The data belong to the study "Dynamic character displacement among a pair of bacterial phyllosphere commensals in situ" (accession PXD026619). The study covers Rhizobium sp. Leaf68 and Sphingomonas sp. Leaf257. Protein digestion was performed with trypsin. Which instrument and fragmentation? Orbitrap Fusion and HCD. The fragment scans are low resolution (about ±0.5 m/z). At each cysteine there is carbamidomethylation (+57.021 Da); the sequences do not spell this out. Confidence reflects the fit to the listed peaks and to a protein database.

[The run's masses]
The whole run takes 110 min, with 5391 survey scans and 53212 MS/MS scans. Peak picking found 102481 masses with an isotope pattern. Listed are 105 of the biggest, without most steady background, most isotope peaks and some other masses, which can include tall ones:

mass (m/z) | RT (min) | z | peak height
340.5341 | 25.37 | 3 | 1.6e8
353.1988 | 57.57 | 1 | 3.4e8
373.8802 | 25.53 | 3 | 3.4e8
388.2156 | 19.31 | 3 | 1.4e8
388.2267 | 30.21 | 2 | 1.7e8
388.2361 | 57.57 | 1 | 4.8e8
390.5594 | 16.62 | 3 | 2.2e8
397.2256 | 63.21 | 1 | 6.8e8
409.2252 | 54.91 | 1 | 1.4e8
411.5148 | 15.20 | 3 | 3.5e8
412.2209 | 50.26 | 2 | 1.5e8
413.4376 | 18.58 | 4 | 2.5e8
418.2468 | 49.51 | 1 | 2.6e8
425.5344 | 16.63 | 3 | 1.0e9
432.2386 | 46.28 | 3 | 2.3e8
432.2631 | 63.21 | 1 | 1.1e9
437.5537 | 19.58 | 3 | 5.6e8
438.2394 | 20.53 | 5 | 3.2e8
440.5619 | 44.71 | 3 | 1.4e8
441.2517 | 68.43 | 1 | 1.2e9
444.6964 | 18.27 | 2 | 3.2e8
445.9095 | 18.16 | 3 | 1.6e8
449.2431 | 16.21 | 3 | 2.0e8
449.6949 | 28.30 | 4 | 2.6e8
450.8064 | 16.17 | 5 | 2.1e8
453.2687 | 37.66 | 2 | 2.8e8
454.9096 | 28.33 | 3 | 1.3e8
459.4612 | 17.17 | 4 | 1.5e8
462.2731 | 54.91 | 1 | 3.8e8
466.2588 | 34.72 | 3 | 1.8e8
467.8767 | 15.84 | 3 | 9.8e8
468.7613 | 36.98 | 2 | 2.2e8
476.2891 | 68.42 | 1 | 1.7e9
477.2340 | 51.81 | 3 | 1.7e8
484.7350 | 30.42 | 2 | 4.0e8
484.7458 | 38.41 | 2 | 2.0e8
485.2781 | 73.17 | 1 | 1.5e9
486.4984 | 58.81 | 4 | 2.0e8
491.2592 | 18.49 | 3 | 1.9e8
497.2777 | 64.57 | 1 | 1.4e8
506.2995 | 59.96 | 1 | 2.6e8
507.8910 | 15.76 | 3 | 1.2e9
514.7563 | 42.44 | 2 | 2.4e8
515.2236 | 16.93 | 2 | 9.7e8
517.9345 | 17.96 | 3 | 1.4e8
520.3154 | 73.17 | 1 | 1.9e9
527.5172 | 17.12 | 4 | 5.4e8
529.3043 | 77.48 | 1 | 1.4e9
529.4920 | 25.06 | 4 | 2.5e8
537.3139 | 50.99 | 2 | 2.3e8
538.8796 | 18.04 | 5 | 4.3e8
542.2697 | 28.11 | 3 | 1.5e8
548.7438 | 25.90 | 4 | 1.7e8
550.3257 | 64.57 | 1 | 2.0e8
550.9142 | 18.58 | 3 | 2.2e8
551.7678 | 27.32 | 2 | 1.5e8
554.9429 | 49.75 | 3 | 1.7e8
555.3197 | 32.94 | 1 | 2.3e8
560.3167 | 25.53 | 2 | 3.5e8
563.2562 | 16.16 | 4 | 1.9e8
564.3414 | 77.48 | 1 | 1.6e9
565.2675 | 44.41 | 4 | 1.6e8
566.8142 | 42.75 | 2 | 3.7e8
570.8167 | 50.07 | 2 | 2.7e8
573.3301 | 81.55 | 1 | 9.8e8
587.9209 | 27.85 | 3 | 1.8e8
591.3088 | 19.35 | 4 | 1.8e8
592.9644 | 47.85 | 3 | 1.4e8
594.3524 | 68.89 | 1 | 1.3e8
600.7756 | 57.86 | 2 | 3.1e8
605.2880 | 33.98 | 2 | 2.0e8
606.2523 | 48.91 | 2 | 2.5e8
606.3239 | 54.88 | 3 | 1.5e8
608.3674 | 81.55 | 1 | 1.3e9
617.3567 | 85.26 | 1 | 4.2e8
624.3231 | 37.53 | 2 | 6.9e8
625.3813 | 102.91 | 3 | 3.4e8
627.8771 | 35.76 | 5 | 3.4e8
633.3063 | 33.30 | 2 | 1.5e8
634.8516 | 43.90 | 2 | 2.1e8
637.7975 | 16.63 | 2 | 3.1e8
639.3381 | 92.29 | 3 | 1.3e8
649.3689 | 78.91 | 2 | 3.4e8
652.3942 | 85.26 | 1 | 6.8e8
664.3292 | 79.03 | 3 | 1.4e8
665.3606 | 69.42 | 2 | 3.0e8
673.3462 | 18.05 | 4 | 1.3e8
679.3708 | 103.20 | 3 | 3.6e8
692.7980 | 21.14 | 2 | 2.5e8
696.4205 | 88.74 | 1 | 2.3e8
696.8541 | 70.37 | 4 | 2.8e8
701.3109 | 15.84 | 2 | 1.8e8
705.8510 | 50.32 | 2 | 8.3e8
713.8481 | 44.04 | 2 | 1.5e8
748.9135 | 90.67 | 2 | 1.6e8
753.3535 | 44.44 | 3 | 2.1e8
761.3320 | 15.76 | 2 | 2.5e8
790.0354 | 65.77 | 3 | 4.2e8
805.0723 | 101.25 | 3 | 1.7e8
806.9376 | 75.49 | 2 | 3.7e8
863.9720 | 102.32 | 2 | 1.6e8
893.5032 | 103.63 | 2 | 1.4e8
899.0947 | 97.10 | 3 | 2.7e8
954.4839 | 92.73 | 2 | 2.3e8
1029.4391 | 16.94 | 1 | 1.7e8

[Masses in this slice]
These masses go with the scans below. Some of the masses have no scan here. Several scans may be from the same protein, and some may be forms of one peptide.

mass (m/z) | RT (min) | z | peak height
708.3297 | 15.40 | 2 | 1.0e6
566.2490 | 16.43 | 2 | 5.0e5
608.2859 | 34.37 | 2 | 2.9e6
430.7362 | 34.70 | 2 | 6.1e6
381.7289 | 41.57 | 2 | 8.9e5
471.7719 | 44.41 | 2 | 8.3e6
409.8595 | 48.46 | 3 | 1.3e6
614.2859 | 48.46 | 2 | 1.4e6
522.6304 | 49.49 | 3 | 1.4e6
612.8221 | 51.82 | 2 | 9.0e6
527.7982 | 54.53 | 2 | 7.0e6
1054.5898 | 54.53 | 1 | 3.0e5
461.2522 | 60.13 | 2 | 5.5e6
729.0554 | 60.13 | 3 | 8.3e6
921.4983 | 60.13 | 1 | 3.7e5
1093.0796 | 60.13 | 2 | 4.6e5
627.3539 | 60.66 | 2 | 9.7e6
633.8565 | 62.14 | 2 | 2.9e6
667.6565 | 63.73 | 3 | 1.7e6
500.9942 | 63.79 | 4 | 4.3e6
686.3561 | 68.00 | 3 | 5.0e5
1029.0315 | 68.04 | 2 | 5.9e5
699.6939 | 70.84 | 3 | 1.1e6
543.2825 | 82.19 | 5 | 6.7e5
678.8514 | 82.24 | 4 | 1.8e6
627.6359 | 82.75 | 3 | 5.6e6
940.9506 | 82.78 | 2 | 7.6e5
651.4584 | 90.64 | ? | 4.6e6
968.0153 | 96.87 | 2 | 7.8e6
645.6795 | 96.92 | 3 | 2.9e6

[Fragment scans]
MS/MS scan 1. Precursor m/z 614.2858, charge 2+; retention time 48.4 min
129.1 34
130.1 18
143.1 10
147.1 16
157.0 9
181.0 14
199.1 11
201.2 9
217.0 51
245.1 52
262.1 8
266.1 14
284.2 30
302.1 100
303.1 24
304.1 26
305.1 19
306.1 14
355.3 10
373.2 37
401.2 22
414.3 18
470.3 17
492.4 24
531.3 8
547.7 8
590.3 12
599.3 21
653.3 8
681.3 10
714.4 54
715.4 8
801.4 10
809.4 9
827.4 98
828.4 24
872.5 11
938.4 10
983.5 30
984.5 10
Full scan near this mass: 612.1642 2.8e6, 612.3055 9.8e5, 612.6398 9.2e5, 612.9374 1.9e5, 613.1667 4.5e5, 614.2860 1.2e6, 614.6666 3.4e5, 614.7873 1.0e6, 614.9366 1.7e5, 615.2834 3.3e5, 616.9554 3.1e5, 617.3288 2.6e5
Assignments: 147.1 is y1, 284.2 is y2, 470.3 is y3, 599.3 is y4, 714.4 is y5, 827.4 is y6, 414.3 is y6(2+), 983.5 is y8, 492.4 is y8(2+), 245.1 is b2, 302.1 is b3, 401.2 is b4, 129.1 is y1-H2O, 266.1 is y2-H2O, 809.4 is y6-H2O, 547.7 is y9-H2O(2+), 217.0 is a2, 373.2 is a4, 715.4 is y5 iso1, 828.4 is y6 iso1, 984.5 is y8 iso1
Potential peptides:
  DEGVLDEWHK - 0.99

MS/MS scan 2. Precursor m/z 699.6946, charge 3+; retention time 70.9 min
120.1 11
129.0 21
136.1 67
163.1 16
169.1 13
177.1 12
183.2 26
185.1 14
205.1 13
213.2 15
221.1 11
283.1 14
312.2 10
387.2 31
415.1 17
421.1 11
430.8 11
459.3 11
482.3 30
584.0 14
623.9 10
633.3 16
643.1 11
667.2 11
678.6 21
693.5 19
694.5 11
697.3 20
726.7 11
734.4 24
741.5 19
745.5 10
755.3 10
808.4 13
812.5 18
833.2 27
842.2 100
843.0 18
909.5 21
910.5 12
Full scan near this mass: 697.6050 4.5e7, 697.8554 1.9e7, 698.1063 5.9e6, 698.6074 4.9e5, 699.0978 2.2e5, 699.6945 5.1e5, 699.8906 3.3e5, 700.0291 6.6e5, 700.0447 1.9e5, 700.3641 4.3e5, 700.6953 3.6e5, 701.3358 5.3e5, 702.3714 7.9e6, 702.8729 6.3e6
Assignments: 459.3 is y4, 693.5 is y6, 808.4 is y7, 909.5 is y8, 584.0 is y11(2+), 842.2 is y16(2+), 205.1 is b2, 415.1 is b4, 697.3 is b7, 120.1 is a1, 177.1 is a2, 387.2 is a4, 136.1 is immonium Y, 694.5 is y6 iso1, 910.5 is y8 iso1
Potential peptides:
  M(ox)GPIPANYAGSLTDYAALKK - 0.90

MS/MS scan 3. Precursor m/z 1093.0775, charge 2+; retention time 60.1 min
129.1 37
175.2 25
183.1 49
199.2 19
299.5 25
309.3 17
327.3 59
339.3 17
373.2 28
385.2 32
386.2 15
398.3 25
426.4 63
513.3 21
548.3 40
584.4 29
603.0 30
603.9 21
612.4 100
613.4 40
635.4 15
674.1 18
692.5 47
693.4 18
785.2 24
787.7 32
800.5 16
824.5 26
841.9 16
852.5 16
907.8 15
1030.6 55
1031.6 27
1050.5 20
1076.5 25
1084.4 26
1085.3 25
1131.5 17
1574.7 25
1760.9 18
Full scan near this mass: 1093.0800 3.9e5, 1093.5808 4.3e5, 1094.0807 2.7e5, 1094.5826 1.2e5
Assignments: 175.2 is y1, 548.3 is y4, 635.4 is y5, 1030.6 is y9, 1131.5 is y10, 787.7 is y14(2+), 327.3 is b3, 426.4 is b4, 612.4 is b6, 824.5 is b8, 309.3 is b3-H2O, 398.3 is a4, 584.4 is a6, 692.5 is y6 or b7-NH3, 1084.4 is prec-H2O(2+), 613.4 is b6 iso1, 1031.6 is y9 iso1
Potential peptides:
  KVVVGEPDTETPQLGSPIYR - 0.99

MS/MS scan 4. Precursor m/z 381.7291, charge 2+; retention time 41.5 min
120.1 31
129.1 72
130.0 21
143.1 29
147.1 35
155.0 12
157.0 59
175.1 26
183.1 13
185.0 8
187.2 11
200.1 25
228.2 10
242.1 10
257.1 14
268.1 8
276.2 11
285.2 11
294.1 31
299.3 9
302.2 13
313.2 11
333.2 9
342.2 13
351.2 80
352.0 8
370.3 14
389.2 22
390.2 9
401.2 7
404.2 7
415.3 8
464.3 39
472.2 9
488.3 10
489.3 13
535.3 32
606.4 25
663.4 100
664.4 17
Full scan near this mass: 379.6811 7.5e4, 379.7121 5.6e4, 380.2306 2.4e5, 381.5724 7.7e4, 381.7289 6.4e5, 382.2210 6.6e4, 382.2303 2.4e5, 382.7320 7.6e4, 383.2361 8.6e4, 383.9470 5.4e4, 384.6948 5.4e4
Assignments: 147.1 is y1, 294.1 is y2, 351.2 is y3, 464.3 is y4, 535.3 is y5, 606.4 is y6, 663.4 is y7, 157.0 is b2, 228.2 is b3, 299.3 is b4, 276.2 is y2-H2O, 333.2 is y3-H2O, 129.1 is a2, 200.1 is a3, 120.1 is immonium F, 352.0 is y3 iso1, 664.4 is y7 iso1
Potential peptides:
  VGAALGFK - 0.99

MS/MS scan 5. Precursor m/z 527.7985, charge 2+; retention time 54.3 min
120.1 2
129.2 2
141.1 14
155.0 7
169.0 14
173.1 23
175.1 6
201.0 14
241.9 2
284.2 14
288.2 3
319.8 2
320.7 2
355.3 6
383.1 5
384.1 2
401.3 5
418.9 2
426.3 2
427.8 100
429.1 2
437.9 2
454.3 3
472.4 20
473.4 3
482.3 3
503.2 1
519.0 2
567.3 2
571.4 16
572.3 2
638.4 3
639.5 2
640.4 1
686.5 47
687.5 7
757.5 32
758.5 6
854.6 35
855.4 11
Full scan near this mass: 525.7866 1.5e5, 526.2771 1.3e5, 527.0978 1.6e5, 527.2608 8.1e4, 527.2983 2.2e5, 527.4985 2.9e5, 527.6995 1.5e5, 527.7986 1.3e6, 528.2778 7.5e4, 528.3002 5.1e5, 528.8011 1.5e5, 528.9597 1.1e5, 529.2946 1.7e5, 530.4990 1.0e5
Assignments: 175.1 is y1, 288.2 is y2, 401.3 is y3, 472.4 is y4, 571.4 is y5, 686.5 is y6, 757.5 is y7, 854.6 is y8, 427.8 is y8(2+), 201.0 is b2, 454.3 is y4-H2O, 173.1 is a2, 473.4 is y4 iso1, 572.3 is y5 iso1, 687.5 is y6 iso1, 758.5 is y7 iso1, 855.4 is y8 iso1
Potential peptides:
  AEPADVALLR - 0.99

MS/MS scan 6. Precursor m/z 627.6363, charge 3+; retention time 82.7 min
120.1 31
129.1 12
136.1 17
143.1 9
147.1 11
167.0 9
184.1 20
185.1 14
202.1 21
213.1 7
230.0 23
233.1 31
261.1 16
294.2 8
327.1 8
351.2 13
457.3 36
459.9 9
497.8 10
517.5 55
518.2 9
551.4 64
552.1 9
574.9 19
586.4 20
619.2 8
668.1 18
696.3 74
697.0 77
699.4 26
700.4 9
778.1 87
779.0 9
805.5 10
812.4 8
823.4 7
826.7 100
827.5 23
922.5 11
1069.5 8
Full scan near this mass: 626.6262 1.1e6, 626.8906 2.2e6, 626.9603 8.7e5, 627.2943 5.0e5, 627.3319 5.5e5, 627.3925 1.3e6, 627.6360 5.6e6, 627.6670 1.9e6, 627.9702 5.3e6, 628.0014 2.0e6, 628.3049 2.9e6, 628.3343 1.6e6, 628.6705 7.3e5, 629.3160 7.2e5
Relative to scan 4, this peptide measures about 1118.44 Da heavier. The peaks in common include scan 4's y1, y2 and y3.
Assignments: 147.1 is y1, 294.2 is y2, 351.2 is y3, 233.1 is y4(2+), 459.9 is y9(2+), 517.5 is y10(2+), 574.9 is y11(2+), 668.1 is y12(2+), 696.3 is y13(2+), 778.1 is y14(2+), 826.7 is y15(2+), 230.0 is b2, 327.1 is b3, 129.1 is y1-H2O, 213.1 is b2-NH3, 202.1 is a2, 551.4 is y15(3+) or b9-H2O(2+), 120.1 is immonium F, 136.1 is immonium Y
Potential peptides:
  NDPYGWDDRVGAALGFK - 0.99

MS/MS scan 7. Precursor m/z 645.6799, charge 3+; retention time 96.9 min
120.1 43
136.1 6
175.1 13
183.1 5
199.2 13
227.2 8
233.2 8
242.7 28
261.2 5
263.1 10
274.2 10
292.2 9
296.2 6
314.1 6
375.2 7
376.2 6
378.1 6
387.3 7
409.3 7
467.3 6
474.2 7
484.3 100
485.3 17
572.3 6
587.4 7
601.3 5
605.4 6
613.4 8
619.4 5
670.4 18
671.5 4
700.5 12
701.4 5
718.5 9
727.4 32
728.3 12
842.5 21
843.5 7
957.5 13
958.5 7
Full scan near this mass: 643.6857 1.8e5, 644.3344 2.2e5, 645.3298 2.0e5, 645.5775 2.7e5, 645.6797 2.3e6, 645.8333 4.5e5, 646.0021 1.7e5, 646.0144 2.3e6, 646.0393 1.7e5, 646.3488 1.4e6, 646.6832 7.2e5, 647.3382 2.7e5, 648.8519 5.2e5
Assignments: 175.1 is y1, 274.2 is y2, 387.3 is y3, 484.3 is y4, 242.7 is y4(2+), 613.4 is y5, 670.4 is y6, 727.4 is y7, 842.5 is y8, 957.5 is y9, 227.2 is b2, 619.4 is b5, 718.5 is b6, 467.3 is y4-NH3, 601.3 is b5-H2O, 199.2 is a2, 700.5 is b6-H2O or y13-H2O(2+), 120.1 is immonium F, 136.1 is immonium Y, 485.3 is y4 iso1, 671.5 is y6 iso1, 728.3 is y7 iso1, 843.5 is y8 iso1, 958.5 is y9 iso1
Potential peptides:
  LLYQTVLFDDGGEPIVR - 0.99

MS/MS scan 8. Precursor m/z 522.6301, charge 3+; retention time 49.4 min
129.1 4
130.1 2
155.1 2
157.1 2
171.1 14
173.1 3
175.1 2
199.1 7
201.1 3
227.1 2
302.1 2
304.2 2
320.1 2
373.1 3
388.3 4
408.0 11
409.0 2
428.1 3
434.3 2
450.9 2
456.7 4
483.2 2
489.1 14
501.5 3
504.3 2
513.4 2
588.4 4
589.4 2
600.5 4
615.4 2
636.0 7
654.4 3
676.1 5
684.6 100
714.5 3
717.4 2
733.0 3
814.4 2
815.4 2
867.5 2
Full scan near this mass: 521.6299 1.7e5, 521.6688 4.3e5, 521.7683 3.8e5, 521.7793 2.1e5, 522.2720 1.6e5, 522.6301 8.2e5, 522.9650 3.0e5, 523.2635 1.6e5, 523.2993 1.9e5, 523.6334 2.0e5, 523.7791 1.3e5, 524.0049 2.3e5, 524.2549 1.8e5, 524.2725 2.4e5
Assignments: 388.3 is y4, 501.5 is y5, 714.5 is y7, 600.5 is y11(2+), 636.0 is y12(2+), 684.6 is y13(2+), 733.0 is y14(2+), 489.1 is y14(3+), 199.1 is b2, 171.1 is a2
Potential peptides:
  TPPATRIDVNIAAAR - 0.99

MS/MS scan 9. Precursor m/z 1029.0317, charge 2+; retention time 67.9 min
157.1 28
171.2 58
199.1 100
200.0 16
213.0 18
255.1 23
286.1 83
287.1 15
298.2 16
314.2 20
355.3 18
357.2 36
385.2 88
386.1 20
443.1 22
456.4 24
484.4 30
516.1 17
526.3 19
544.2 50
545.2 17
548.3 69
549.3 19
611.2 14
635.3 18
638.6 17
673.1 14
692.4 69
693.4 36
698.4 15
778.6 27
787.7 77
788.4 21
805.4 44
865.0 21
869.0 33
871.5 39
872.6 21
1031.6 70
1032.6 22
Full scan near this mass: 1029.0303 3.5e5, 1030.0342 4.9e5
Relative to scan 3, the neutral mass is about 128.09 Da lighter. Recurring here: that scan's y4, y5 and y14(2+). Shifted by that mass: that scan's b3 to 199.1 (b2 here), b4 to 298.2 (b3 here), b6 to 484.4 (b5 here).
Assignments: 548.3 is y4, 635.3 is y5, 692.4 is y6, 805.4 is y7, 787.7 is y14(2+), 199.1 is b2, 298.2 is b3, 355.3 is b4, 484.4 is b5, 157.1 is y1-H2O, 788.4 is y7-NH3, 778.6 is y14-H2O(2+), 171.2 is a2, 549.3 is y4 iso1, 693.4 is y6 iso1
Potential peptides:
  VVVGEPDTETPQLGSPIYR - 0.99

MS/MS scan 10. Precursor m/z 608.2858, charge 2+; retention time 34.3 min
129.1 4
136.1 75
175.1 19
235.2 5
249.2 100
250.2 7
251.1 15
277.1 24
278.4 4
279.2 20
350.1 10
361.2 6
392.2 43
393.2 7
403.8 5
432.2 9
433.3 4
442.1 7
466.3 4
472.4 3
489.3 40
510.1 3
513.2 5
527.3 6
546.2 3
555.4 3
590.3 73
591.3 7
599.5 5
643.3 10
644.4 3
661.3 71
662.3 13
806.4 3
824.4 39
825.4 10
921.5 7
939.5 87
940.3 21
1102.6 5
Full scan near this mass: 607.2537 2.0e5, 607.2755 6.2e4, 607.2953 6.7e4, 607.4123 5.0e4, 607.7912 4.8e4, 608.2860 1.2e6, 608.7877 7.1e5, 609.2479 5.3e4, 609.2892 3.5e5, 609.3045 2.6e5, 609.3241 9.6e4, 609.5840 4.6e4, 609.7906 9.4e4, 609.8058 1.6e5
Assignments: 175.1 is y1, 361.2 is y3, 432.2 is y4, 489.3 is y5, 590.3 is y6, 661.3 is y7, 824.4 is y8, 939.5 is y9, 1102.6 is y10, 277.1 is b2, 392.2 is b3, 555.4 is b4, 643.3 is y7-H2O, 806.4 is y8-H2O, 403.8 is y8-H2O(2+), 921.5 is y9-H2O, 249.2 is a2, 527.3 is a4, 599.5 is prec-H2O(2+), 136.1 is immonium Y, 393.2 is b3 iso1, 591.3 is y6 iso1, 662.3 is y7 iso1, 825.4 is y8 iso1, 940.3 is y9 iso1
Potential peptides:
  LYDYATGAADR - 0.99

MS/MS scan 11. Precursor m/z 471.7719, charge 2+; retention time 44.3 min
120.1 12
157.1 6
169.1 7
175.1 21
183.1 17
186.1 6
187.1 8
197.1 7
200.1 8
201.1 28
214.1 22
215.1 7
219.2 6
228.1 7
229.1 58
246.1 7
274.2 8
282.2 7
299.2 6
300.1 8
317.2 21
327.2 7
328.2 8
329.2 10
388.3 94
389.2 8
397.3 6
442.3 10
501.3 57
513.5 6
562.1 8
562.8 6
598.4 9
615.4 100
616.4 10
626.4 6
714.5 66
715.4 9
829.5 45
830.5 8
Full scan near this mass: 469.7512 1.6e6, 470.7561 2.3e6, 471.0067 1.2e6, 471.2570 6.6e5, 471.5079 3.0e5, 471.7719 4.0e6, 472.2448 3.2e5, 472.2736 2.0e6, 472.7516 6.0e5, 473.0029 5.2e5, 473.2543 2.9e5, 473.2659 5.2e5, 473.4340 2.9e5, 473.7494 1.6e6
Against scan 8, the neutral mass is about 623.34 Da lighter. The peaks in common include that scan's y4, y5 and y7.
Assignments: 175.1 is y1, 246.1 is y2, 317.2 is y3, 388.3 is y4, 501.3 is y5, 615.4 is y6, 714.5 is y7, 829.5 is y8, 229.1 is b2, 328.2 is b3, 442.3 is b4, 626.4 is b6, 157.1 is y1-H2O, 228.1 is y2-H2O, 299.2 is y3-H2O, 201.1 is a2, 598.4 is y6-NH3 or a6, 389.2 is y4 iso1, 616.4 is y6 iso1, 715.4 is y7 iso1, 830.5 is y8 iso1
Potential peptides:
  IDVNIAAAR - 0.99

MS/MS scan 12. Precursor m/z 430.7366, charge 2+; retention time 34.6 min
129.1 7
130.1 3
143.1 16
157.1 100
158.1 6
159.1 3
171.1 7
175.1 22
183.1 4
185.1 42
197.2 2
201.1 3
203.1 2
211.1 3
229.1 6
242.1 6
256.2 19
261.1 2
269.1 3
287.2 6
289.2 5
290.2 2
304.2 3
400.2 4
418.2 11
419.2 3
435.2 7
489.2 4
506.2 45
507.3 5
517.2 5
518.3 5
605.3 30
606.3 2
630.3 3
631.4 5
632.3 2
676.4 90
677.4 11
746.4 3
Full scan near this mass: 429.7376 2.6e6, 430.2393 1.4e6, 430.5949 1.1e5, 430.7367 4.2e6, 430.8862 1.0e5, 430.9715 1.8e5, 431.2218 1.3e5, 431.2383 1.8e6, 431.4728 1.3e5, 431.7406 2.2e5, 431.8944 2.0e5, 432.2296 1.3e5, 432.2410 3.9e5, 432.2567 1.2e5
Assignments: 175.1 is y1, 304.2 is y2, 435.2 is y3, 506.2 is y4, 605.3 is y5, 676.4 is y6, 185.1 is b2, 256.2 is b3, 287.2 is y2-NH3, 418.2 is y3-NH3, 489.2 is y4-NH3, 157.1 is a2 or y1-H2O, 419.2 is y3-NH3 iso1, 507.3 is y4 iso1, 606.3 is y5 iso1, 677.4 is y6 iso1
Potential peptides:
  AIAVAMER - 0.99

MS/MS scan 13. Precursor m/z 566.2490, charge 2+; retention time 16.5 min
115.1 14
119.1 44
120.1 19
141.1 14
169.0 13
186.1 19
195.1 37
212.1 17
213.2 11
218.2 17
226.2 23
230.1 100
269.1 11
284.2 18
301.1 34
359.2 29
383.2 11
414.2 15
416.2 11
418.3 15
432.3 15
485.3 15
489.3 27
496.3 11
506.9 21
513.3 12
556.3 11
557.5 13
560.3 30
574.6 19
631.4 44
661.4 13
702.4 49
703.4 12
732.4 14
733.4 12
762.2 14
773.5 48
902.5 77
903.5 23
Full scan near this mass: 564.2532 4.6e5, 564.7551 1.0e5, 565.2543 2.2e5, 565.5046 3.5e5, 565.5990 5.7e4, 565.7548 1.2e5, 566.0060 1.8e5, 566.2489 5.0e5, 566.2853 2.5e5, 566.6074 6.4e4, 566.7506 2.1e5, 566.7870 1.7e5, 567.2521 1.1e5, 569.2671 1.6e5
Assignments: 301.1 is y3, 416.2 is y4, 902.5 is y9, 230.1 is b2, 432.3 is b4, 186.1 is y2-H2O, 284.2 is y3-NH3, 212.1 is b2-H2O, 414.2 is b4-H2O, 513.3 is b5-H2O or y5-NH3, 557.5 is prec-H2O(2+), 903.5 is y9 iso1
Potential peptides:
  QTDSVANDPQG - 0.80

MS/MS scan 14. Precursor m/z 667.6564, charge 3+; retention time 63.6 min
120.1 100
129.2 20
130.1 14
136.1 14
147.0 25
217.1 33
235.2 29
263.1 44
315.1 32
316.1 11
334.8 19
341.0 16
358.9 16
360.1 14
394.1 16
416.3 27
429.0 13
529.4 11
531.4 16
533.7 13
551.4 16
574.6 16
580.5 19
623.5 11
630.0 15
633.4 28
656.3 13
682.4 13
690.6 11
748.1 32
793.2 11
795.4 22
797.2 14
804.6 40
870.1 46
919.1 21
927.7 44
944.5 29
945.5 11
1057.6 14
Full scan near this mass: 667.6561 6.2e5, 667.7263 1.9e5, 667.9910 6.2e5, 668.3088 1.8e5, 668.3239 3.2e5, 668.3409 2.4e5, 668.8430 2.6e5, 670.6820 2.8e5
Assignments: 147.0 is y1, 315.1 is y3, 416.3 is y4, 334.8 is y6(2+), 633.4 is y11(2+), 690.6 is y12(2+), 748.1 is y13(2+), 804.6 is y14(2+), 870.1 is y15(2+), 580.5 is y15(3+), 927.7 is y16(2+), 263.1 is b2, 394.1 is b3, 793.2 is b13(2+), 129.2 is y1-H2O, 795.4 is y14-H2O(2+), 235.2 is a2, 529.4 is b9(2+) or y9(2+), 919.1 is b16-H2O(2+) or y16-NH3(2+), 944.5 is y8 or b8, 1057.6 is y9 or b9, 120.1 is immonium F, 136.1 is immonium Y
Potential peptides:
  FDMLNDHAIYLHDTPAK - 0.99

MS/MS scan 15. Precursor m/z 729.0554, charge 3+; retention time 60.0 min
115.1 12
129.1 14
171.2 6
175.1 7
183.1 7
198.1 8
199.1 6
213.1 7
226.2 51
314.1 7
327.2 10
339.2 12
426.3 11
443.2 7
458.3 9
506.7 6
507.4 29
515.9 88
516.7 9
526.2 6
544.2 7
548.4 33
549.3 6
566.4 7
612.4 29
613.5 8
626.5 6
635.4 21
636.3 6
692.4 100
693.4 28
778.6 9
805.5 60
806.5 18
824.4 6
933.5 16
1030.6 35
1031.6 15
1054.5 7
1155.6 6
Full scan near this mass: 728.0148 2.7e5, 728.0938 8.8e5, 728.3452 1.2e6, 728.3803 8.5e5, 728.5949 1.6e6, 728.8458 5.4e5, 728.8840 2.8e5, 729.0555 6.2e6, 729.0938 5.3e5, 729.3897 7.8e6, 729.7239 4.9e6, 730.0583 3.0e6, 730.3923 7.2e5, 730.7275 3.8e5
Same neutral mass as scan 3, at another charge and at about the same time. The peaks in common include that scan's b3, b4, b6, b8, y1, y4, y5 and y9.
Assignments: 175.1 is y1, 226.2 is y3(2+), 548.4 is y4, 635.4 is y5, 692.4 is y6, 805.5 is y7, 933.5 is y8, 1030.6 is y9, 515.9 is y9(2+), 566.4 is y10(2+), 327.2 is b3, 426.3 is b4, 612.4 is b6, 824.4 is b8, 1054.5 is b10, 1155.6 is b11, 778.6 is y14-H2O(2+), 549.3 is y4 iso1, 613.5 is b6 iso1, 636.3 is y5 iso1, 693.4 is y6 iso1, 1031.6 is y9 iso1
Potential peptides:
  KVVVGEPDTETPQLGSPIYR - 0.99

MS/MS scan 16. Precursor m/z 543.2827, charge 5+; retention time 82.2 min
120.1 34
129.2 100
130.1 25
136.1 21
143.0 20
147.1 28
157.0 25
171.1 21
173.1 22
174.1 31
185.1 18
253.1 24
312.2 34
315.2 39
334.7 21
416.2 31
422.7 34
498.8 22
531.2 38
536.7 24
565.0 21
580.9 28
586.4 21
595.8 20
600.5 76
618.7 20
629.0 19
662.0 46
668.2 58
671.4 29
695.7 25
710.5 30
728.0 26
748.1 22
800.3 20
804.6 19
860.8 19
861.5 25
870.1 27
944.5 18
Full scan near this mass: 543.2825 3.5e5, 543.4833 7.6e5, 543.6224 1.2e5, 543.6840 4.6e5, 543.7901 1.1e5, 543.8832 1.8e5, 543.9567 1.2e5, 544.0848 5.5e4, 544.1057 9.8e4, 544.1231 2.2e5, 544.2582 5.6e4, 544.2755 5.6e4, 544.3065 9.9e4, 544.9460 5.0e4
Compared with scan 14, this peptide measures about 711.43 Da heavier. Recurring here: scan 14's y1, y4, y6(2+), y13(2+), y14(2+) and y15(2+).
Assignments: 147.1 is y1, 416.2 is y4, 531.2 is y5, 668.2 is y6, 334.7 is y6(2+), 944.5 is y8, 565.0 is y10(2+), 748.1 is y13(2+), 804.6 is y14(2+), 536.7 is y14(3+), 870.1 is y15(2+), 618.7 is y16(3+), 710.5 is y18(3+), 185.1 is b2-NH3, 174.1 is a2, 315.2 is y3 or b3, 800.3 is y21(3+) or b21(3+), 120.1 is immonium F, 136.1 is immonium Y
Potential peptides:
  NSLGLVKFDMLNDHAIYLHDTPAK - 0.99

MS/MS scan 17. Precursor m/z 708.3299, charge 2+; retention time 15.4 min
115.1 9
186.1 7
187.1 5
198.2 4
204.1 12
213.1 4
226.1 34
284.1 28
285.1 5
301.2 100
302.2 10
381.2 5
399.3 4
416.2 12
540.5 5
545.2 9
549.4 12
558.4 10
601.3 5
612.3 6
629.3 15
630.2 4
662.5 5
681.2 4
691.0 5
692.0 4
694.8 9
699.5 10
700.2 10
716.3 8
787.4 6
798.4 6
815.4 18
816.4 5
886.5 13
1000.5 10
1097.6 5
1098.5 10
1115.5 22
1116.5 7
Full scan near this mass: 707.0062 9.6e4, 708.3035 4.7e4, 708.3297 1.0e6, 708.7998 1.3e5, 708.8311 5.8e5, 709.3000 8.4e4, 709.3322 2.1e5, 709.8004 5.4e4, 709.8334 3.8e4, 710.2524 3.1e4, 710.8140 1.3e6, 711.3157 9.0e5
Assignments: 204.1 is y2, 301.2 is y3, 416.2 is y4, 629.3 is b5, 716.3 is b6, 815.4 is b7, 886.5 is b8, 1000.5 is b9, 1115.5 is b10, 558.4 is b10(2+), 186.1 is y2-H2O, 284.1 is y3-NH3, 612.3 is b5-NH3, 798.4 is b7-NH3, 1097.6 is b10-H2O, 1098.5 is b10-NH3, 549.4 is b10-H2O(2+), 699.5 is prec-H2O(2+), 630.2 is b5 iso1, 816.4 is b7 iso1, 1116.5 is b10 iso1
Potential peptides:
  QRQTDSVANDPQG - 0.99

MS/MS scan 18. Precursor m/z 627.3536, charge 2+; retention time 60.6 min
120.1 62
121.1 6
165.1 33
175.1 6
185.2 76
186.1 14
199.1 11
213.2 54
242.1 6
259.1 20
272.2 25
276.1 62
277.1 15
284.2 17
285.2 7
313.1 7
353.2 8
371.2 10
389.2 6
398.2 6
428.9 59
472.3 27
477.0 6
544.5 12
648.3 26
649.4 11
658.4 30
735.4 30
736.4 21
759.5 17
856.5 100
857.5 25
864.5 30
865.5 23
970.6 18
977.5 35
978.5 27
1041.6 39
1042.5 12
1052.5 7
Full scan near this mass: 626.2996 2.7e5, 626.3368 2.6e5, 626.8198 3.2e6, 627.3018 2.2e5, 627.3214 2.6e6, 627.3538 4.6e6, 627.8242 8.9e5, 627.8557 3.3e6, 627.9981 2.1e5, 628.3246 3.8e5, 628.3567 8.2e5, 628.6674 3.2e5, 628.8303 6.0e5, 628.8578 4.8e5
Assignments: 175.1 is y1, 272.2 is y2, 371.2 is y3, 472.3 is y4, 658.4 is y5, 759.5 is y6, 856.5 is y7, 428.9 is y7(2+), 970.6 is y8, 1041.6 is y9, 213.2 is b2, 284.2 is b3, 398.2 is b4, 353.2 is y3-H2O, 185.2 is a2, 857.5 is y7 iso1, 1042.5 is y9 iso1
Potential peptides:
  LVANPTWTVPR - 0.99

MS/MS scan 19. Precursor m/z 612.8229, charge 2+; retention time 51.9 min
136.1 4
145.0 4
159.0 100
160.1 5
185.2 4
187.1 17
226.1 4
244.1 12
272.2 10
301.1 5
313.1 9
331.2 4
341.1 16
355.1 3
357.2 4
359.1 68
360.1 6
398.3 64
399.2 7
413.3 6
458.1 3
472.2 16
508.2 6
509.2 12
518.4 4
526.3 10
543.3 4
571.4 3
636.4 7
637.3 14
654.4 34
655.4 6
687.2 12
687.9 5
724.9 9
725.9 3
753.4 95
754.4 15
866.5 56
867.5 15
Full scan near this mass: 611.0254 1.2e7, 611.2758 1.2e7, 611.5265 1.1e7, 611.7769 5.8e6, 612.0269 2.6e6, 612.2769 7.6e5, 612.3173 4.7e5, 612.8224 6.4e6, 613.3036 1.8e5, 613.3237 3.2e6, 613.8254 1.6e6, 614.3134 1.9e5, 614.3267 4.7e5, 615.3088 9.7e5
Assignments: 244.1 is y2, 301.1 is y3, 398.3 is y4, 526.3 is y5, 654.4 is y6, 753.4 is y7, 866.5 is y8, 359.1 is b3, 472.2 is b4, 571.4 is b5, 226.1 is y2-H2O, 509.2 is y5-NH3, 636.4 is y6-H2O, 637.3 is y6-NH3, 341.1 is b3-H2O, 145.0 is a2, 331.2 is a3, 543.3 is a5, 159.0 is immonium W, 360.1 is b3 iso1, 399.2 is y4 iso1, 655.4 is y6 iso1, 754.4 is y7 iso1, 867.5 is y8 iso1
Potential peptides:
  DGWIVQQPGPK - 0.99

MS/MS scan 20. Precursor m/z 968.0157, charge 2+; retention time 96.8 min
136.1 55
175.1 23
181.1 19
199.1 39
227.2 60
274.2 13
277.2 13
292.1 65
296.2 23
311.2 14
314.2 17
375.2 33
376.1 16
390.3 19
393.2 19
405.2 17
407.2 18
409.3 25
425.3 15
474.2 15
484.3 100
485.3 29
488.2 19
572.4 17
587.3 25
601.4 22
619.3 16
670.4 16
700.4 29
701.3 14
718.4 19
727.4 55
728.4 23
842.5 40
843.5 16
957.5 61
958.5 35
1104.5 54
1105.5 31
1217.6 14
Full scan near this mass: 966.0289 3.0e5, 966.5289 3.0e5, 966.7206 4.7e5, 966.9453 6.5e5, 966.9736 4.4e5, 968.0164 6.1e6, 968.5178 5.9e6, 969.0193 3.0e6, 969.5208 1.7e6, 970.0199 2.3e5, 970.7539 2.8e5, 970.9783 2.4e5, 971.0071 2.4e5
The same neutral mass as scan 7, in a different charge state and at about the same time. The peaks in common include that scan's b6, y1, y2, y4, y6, y7, y8 and y9.
Assignments: 175.1 is y1, 274.2 is y2, 484.3 is y4, 670.4 is y6, 727.4 is y7, 842.5 is y8, 957.5 is y9, 1104.5 is y10, 1217.6 is y11, 227.2 is b2, 390.3 is b3, 619.3 is b5, 718.4 is b6, 601.4 is b5-H2O, 700.4 is b6-H2O, 199.1 is a2, 136.1 is immonium Y, 485.3 is y4 iso1, 728.4 is y7 iso1, 843.5 is y8 iso1, 958.5 is y9 iso1, 1105.5 is y10 iso1
Potential peptides:
  LLYQTVLFDDGGEPIVR - 0.99

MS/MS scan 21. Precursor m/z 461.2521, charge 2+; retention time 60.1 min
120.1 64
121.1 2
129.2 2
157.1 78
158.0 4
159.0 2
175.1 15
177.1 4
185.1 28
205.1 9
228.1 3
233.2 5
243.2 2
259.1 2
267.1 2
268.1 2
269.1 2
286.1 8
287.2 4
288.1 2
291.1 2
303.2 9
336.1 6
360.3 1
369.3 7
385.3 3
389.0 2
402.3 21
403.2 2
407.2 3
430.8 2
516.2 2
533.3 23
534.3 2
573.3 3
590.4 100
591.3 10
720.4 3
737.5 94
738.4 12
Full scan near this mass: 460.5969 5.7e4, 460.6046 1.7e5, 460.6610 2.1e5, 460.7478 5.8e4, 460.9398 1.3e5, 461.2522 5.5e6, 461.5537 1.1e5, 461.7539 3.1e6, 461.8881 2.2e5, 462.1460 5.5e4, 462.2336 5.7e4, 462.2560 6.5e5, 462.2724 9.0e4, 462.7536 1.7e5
Assignments: 175.1 is y1, 303.2 is y2, 402.3 is y3, 533.3 is y4, 590.4 is y5, 737.5 is y6, 369.3 is y6(2+), 185.1 is b2, 286.1 is y2-NH3, 385.3 is y3-NH3, 573.3 is y5-NH3, 720.4 is y6-NH3, 157.1 is a2, 120.1 is immonium F, 403.2 is y3 iso1, 534.3 is y4 iso1, 591.3 is y5 iso1, 738.4 is y6 iso1
Potential peptides:
  ALFGMVQR - 0.99

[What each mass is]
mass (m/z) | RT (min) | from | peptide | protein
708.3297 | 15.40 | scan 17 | QRQTDSVANDPQG | a variant or close relative of purE
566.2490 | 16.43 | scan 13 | QTDSVANDPQG (uncertain) | purE, if the peptide is right
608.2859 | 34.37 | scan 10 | LYDYATGAADR | purE
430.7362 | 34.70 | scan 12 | AIAVAMER | L,D-transpeptidase family protein (A0ABU5LKL5)
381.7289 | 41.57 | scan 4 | VGAALGFK | L,D-transpeptidase family protein (A0ABU5LKL5)
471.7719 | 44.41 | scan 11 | IDVNIAAAR | L,D-transpeptidase family protein (A0ABU5LKL5)
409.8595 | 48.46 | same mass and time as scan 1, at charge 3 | DEGVLDEWHK | L,D-transpeptidase family protein (A0ABU5LKL5)
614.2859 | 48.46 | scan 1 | DEGVLDEWHK | L,D-transpeptidase family protein (A0ABU5LKL5)
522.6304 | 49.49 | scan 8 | TPPATRIDVNIAAAR | L,D-transpeptidase family protein (A0ABU5LKL5)
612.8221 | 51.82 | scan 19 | DGWIVQQPGPK | L,D-transpeptidase family protein (A0ABU5LKL5)
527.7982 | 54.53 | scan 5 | AEPADVALLR | mscL
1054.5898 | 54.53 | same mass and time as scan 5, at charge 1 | AEPADVALLR | mscL
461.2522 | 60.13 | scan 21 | ALFGMVQR | L,D-transpeptidase family protein (A0ABU5LKL5)
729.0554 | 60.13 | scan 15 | KVVVGEPDTETPQLGSPIYR | L,D-transpeptidase family protein (A0ABU5LKL5)
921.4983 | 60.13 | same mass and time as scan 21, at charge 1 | ALFGMVQR | L,D-transpeptidase family protein (A0ABU5LKL5)
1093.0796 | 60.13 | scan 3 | KVVVGEPDTETPQLGSPIYR | L,D-transpeptidase family protein (A0ABU5LKL5)
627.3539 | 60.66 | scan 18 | LVANPTWTVPR | L,D-transpeptidase family protein (A0ABU5LKL5)
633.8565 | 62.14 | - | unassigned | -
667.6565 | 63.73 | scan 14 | FDMLNDHAIYLHDTPAK | L,D-transpeptidase family protein (A0ABU5LKL5)
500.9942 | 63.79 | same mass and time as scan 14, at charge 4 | FDMLNDHAIYLHDTPAK | L,D-transpeptidase family protein (A0ABU5LKL5)
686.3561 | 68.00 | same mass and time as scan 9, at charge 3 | VVVGEPDTETPQLGSPIYR | L,D-transpeptidase family protein (A0ABU5LKL5)
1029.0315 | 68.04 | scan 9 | VVVGEPDTETPQLGSPIYR | L,D-transpeptidase family protein (A0ABU5LKL5)
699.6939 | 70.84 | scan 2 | M(ox)GPIPANYAGSLTDYAALKK | mscL
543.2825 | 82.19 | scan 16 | NSLGLVKFDMLNDHAIYLHDTPAK | L,D-transpeptidase family protein (A0ABU5LKL5)
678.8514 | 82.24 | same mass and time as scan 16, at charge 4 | NSLGLVKFDMLNDHAIYLHDTPAK | L,D-transpeptidase family protein (A0ABU5LKL5)
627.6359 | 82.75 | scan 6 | NDPYGWDDRVGAALGFK | L,D-transpeptidase family protein (A0ABU5LKL5)
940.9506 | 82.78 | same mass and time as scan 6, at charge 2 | NDPYGWDDRVGAALGFK | L,D-transpeptidase family protein (A0ABU5LKL5)
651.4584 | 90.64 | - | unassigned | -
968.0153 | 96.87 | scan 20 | LLYQTVLFDDGGEPIVR | L,D-transpeptidase family protein (A0ABU5LKL5)
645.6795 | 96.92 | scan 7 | LLYQTVLFDDGGEPIVR | L,D-transpeptidase family protein (A0ABU5LKL5)

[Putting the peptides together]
- Scans 1, 3, 4, 6, 7, 8, 9, 11, 12, 14, 15, 16, 18, 19, 20 and 21: 14 peptides of L,D-transpeptidase family protein (N4G62_00290, A0ABU5LKL5, Sphingomonas sanguinis). These scans cover residues 236-243, 250-264, 278-308, 332-374, 396-405 and 425-458 of its 474 residues.
- Scans 2 and 5: 2 peptides of Large-conductance mechanosensitive channel (mscL, A0A7Y7QW52, Sphingomonas sanguinis). These scans cover residues 59-78 and 130-139 of its 150 residues.
- Scans 10 and 17: 2 peptides of N5-carboxyaminoimidazole ribonucleotide mutase (purE, A0A7Y7UTB2, Sphingomonas sanguinis) or of its close relatives. Scan 13 may belong here too.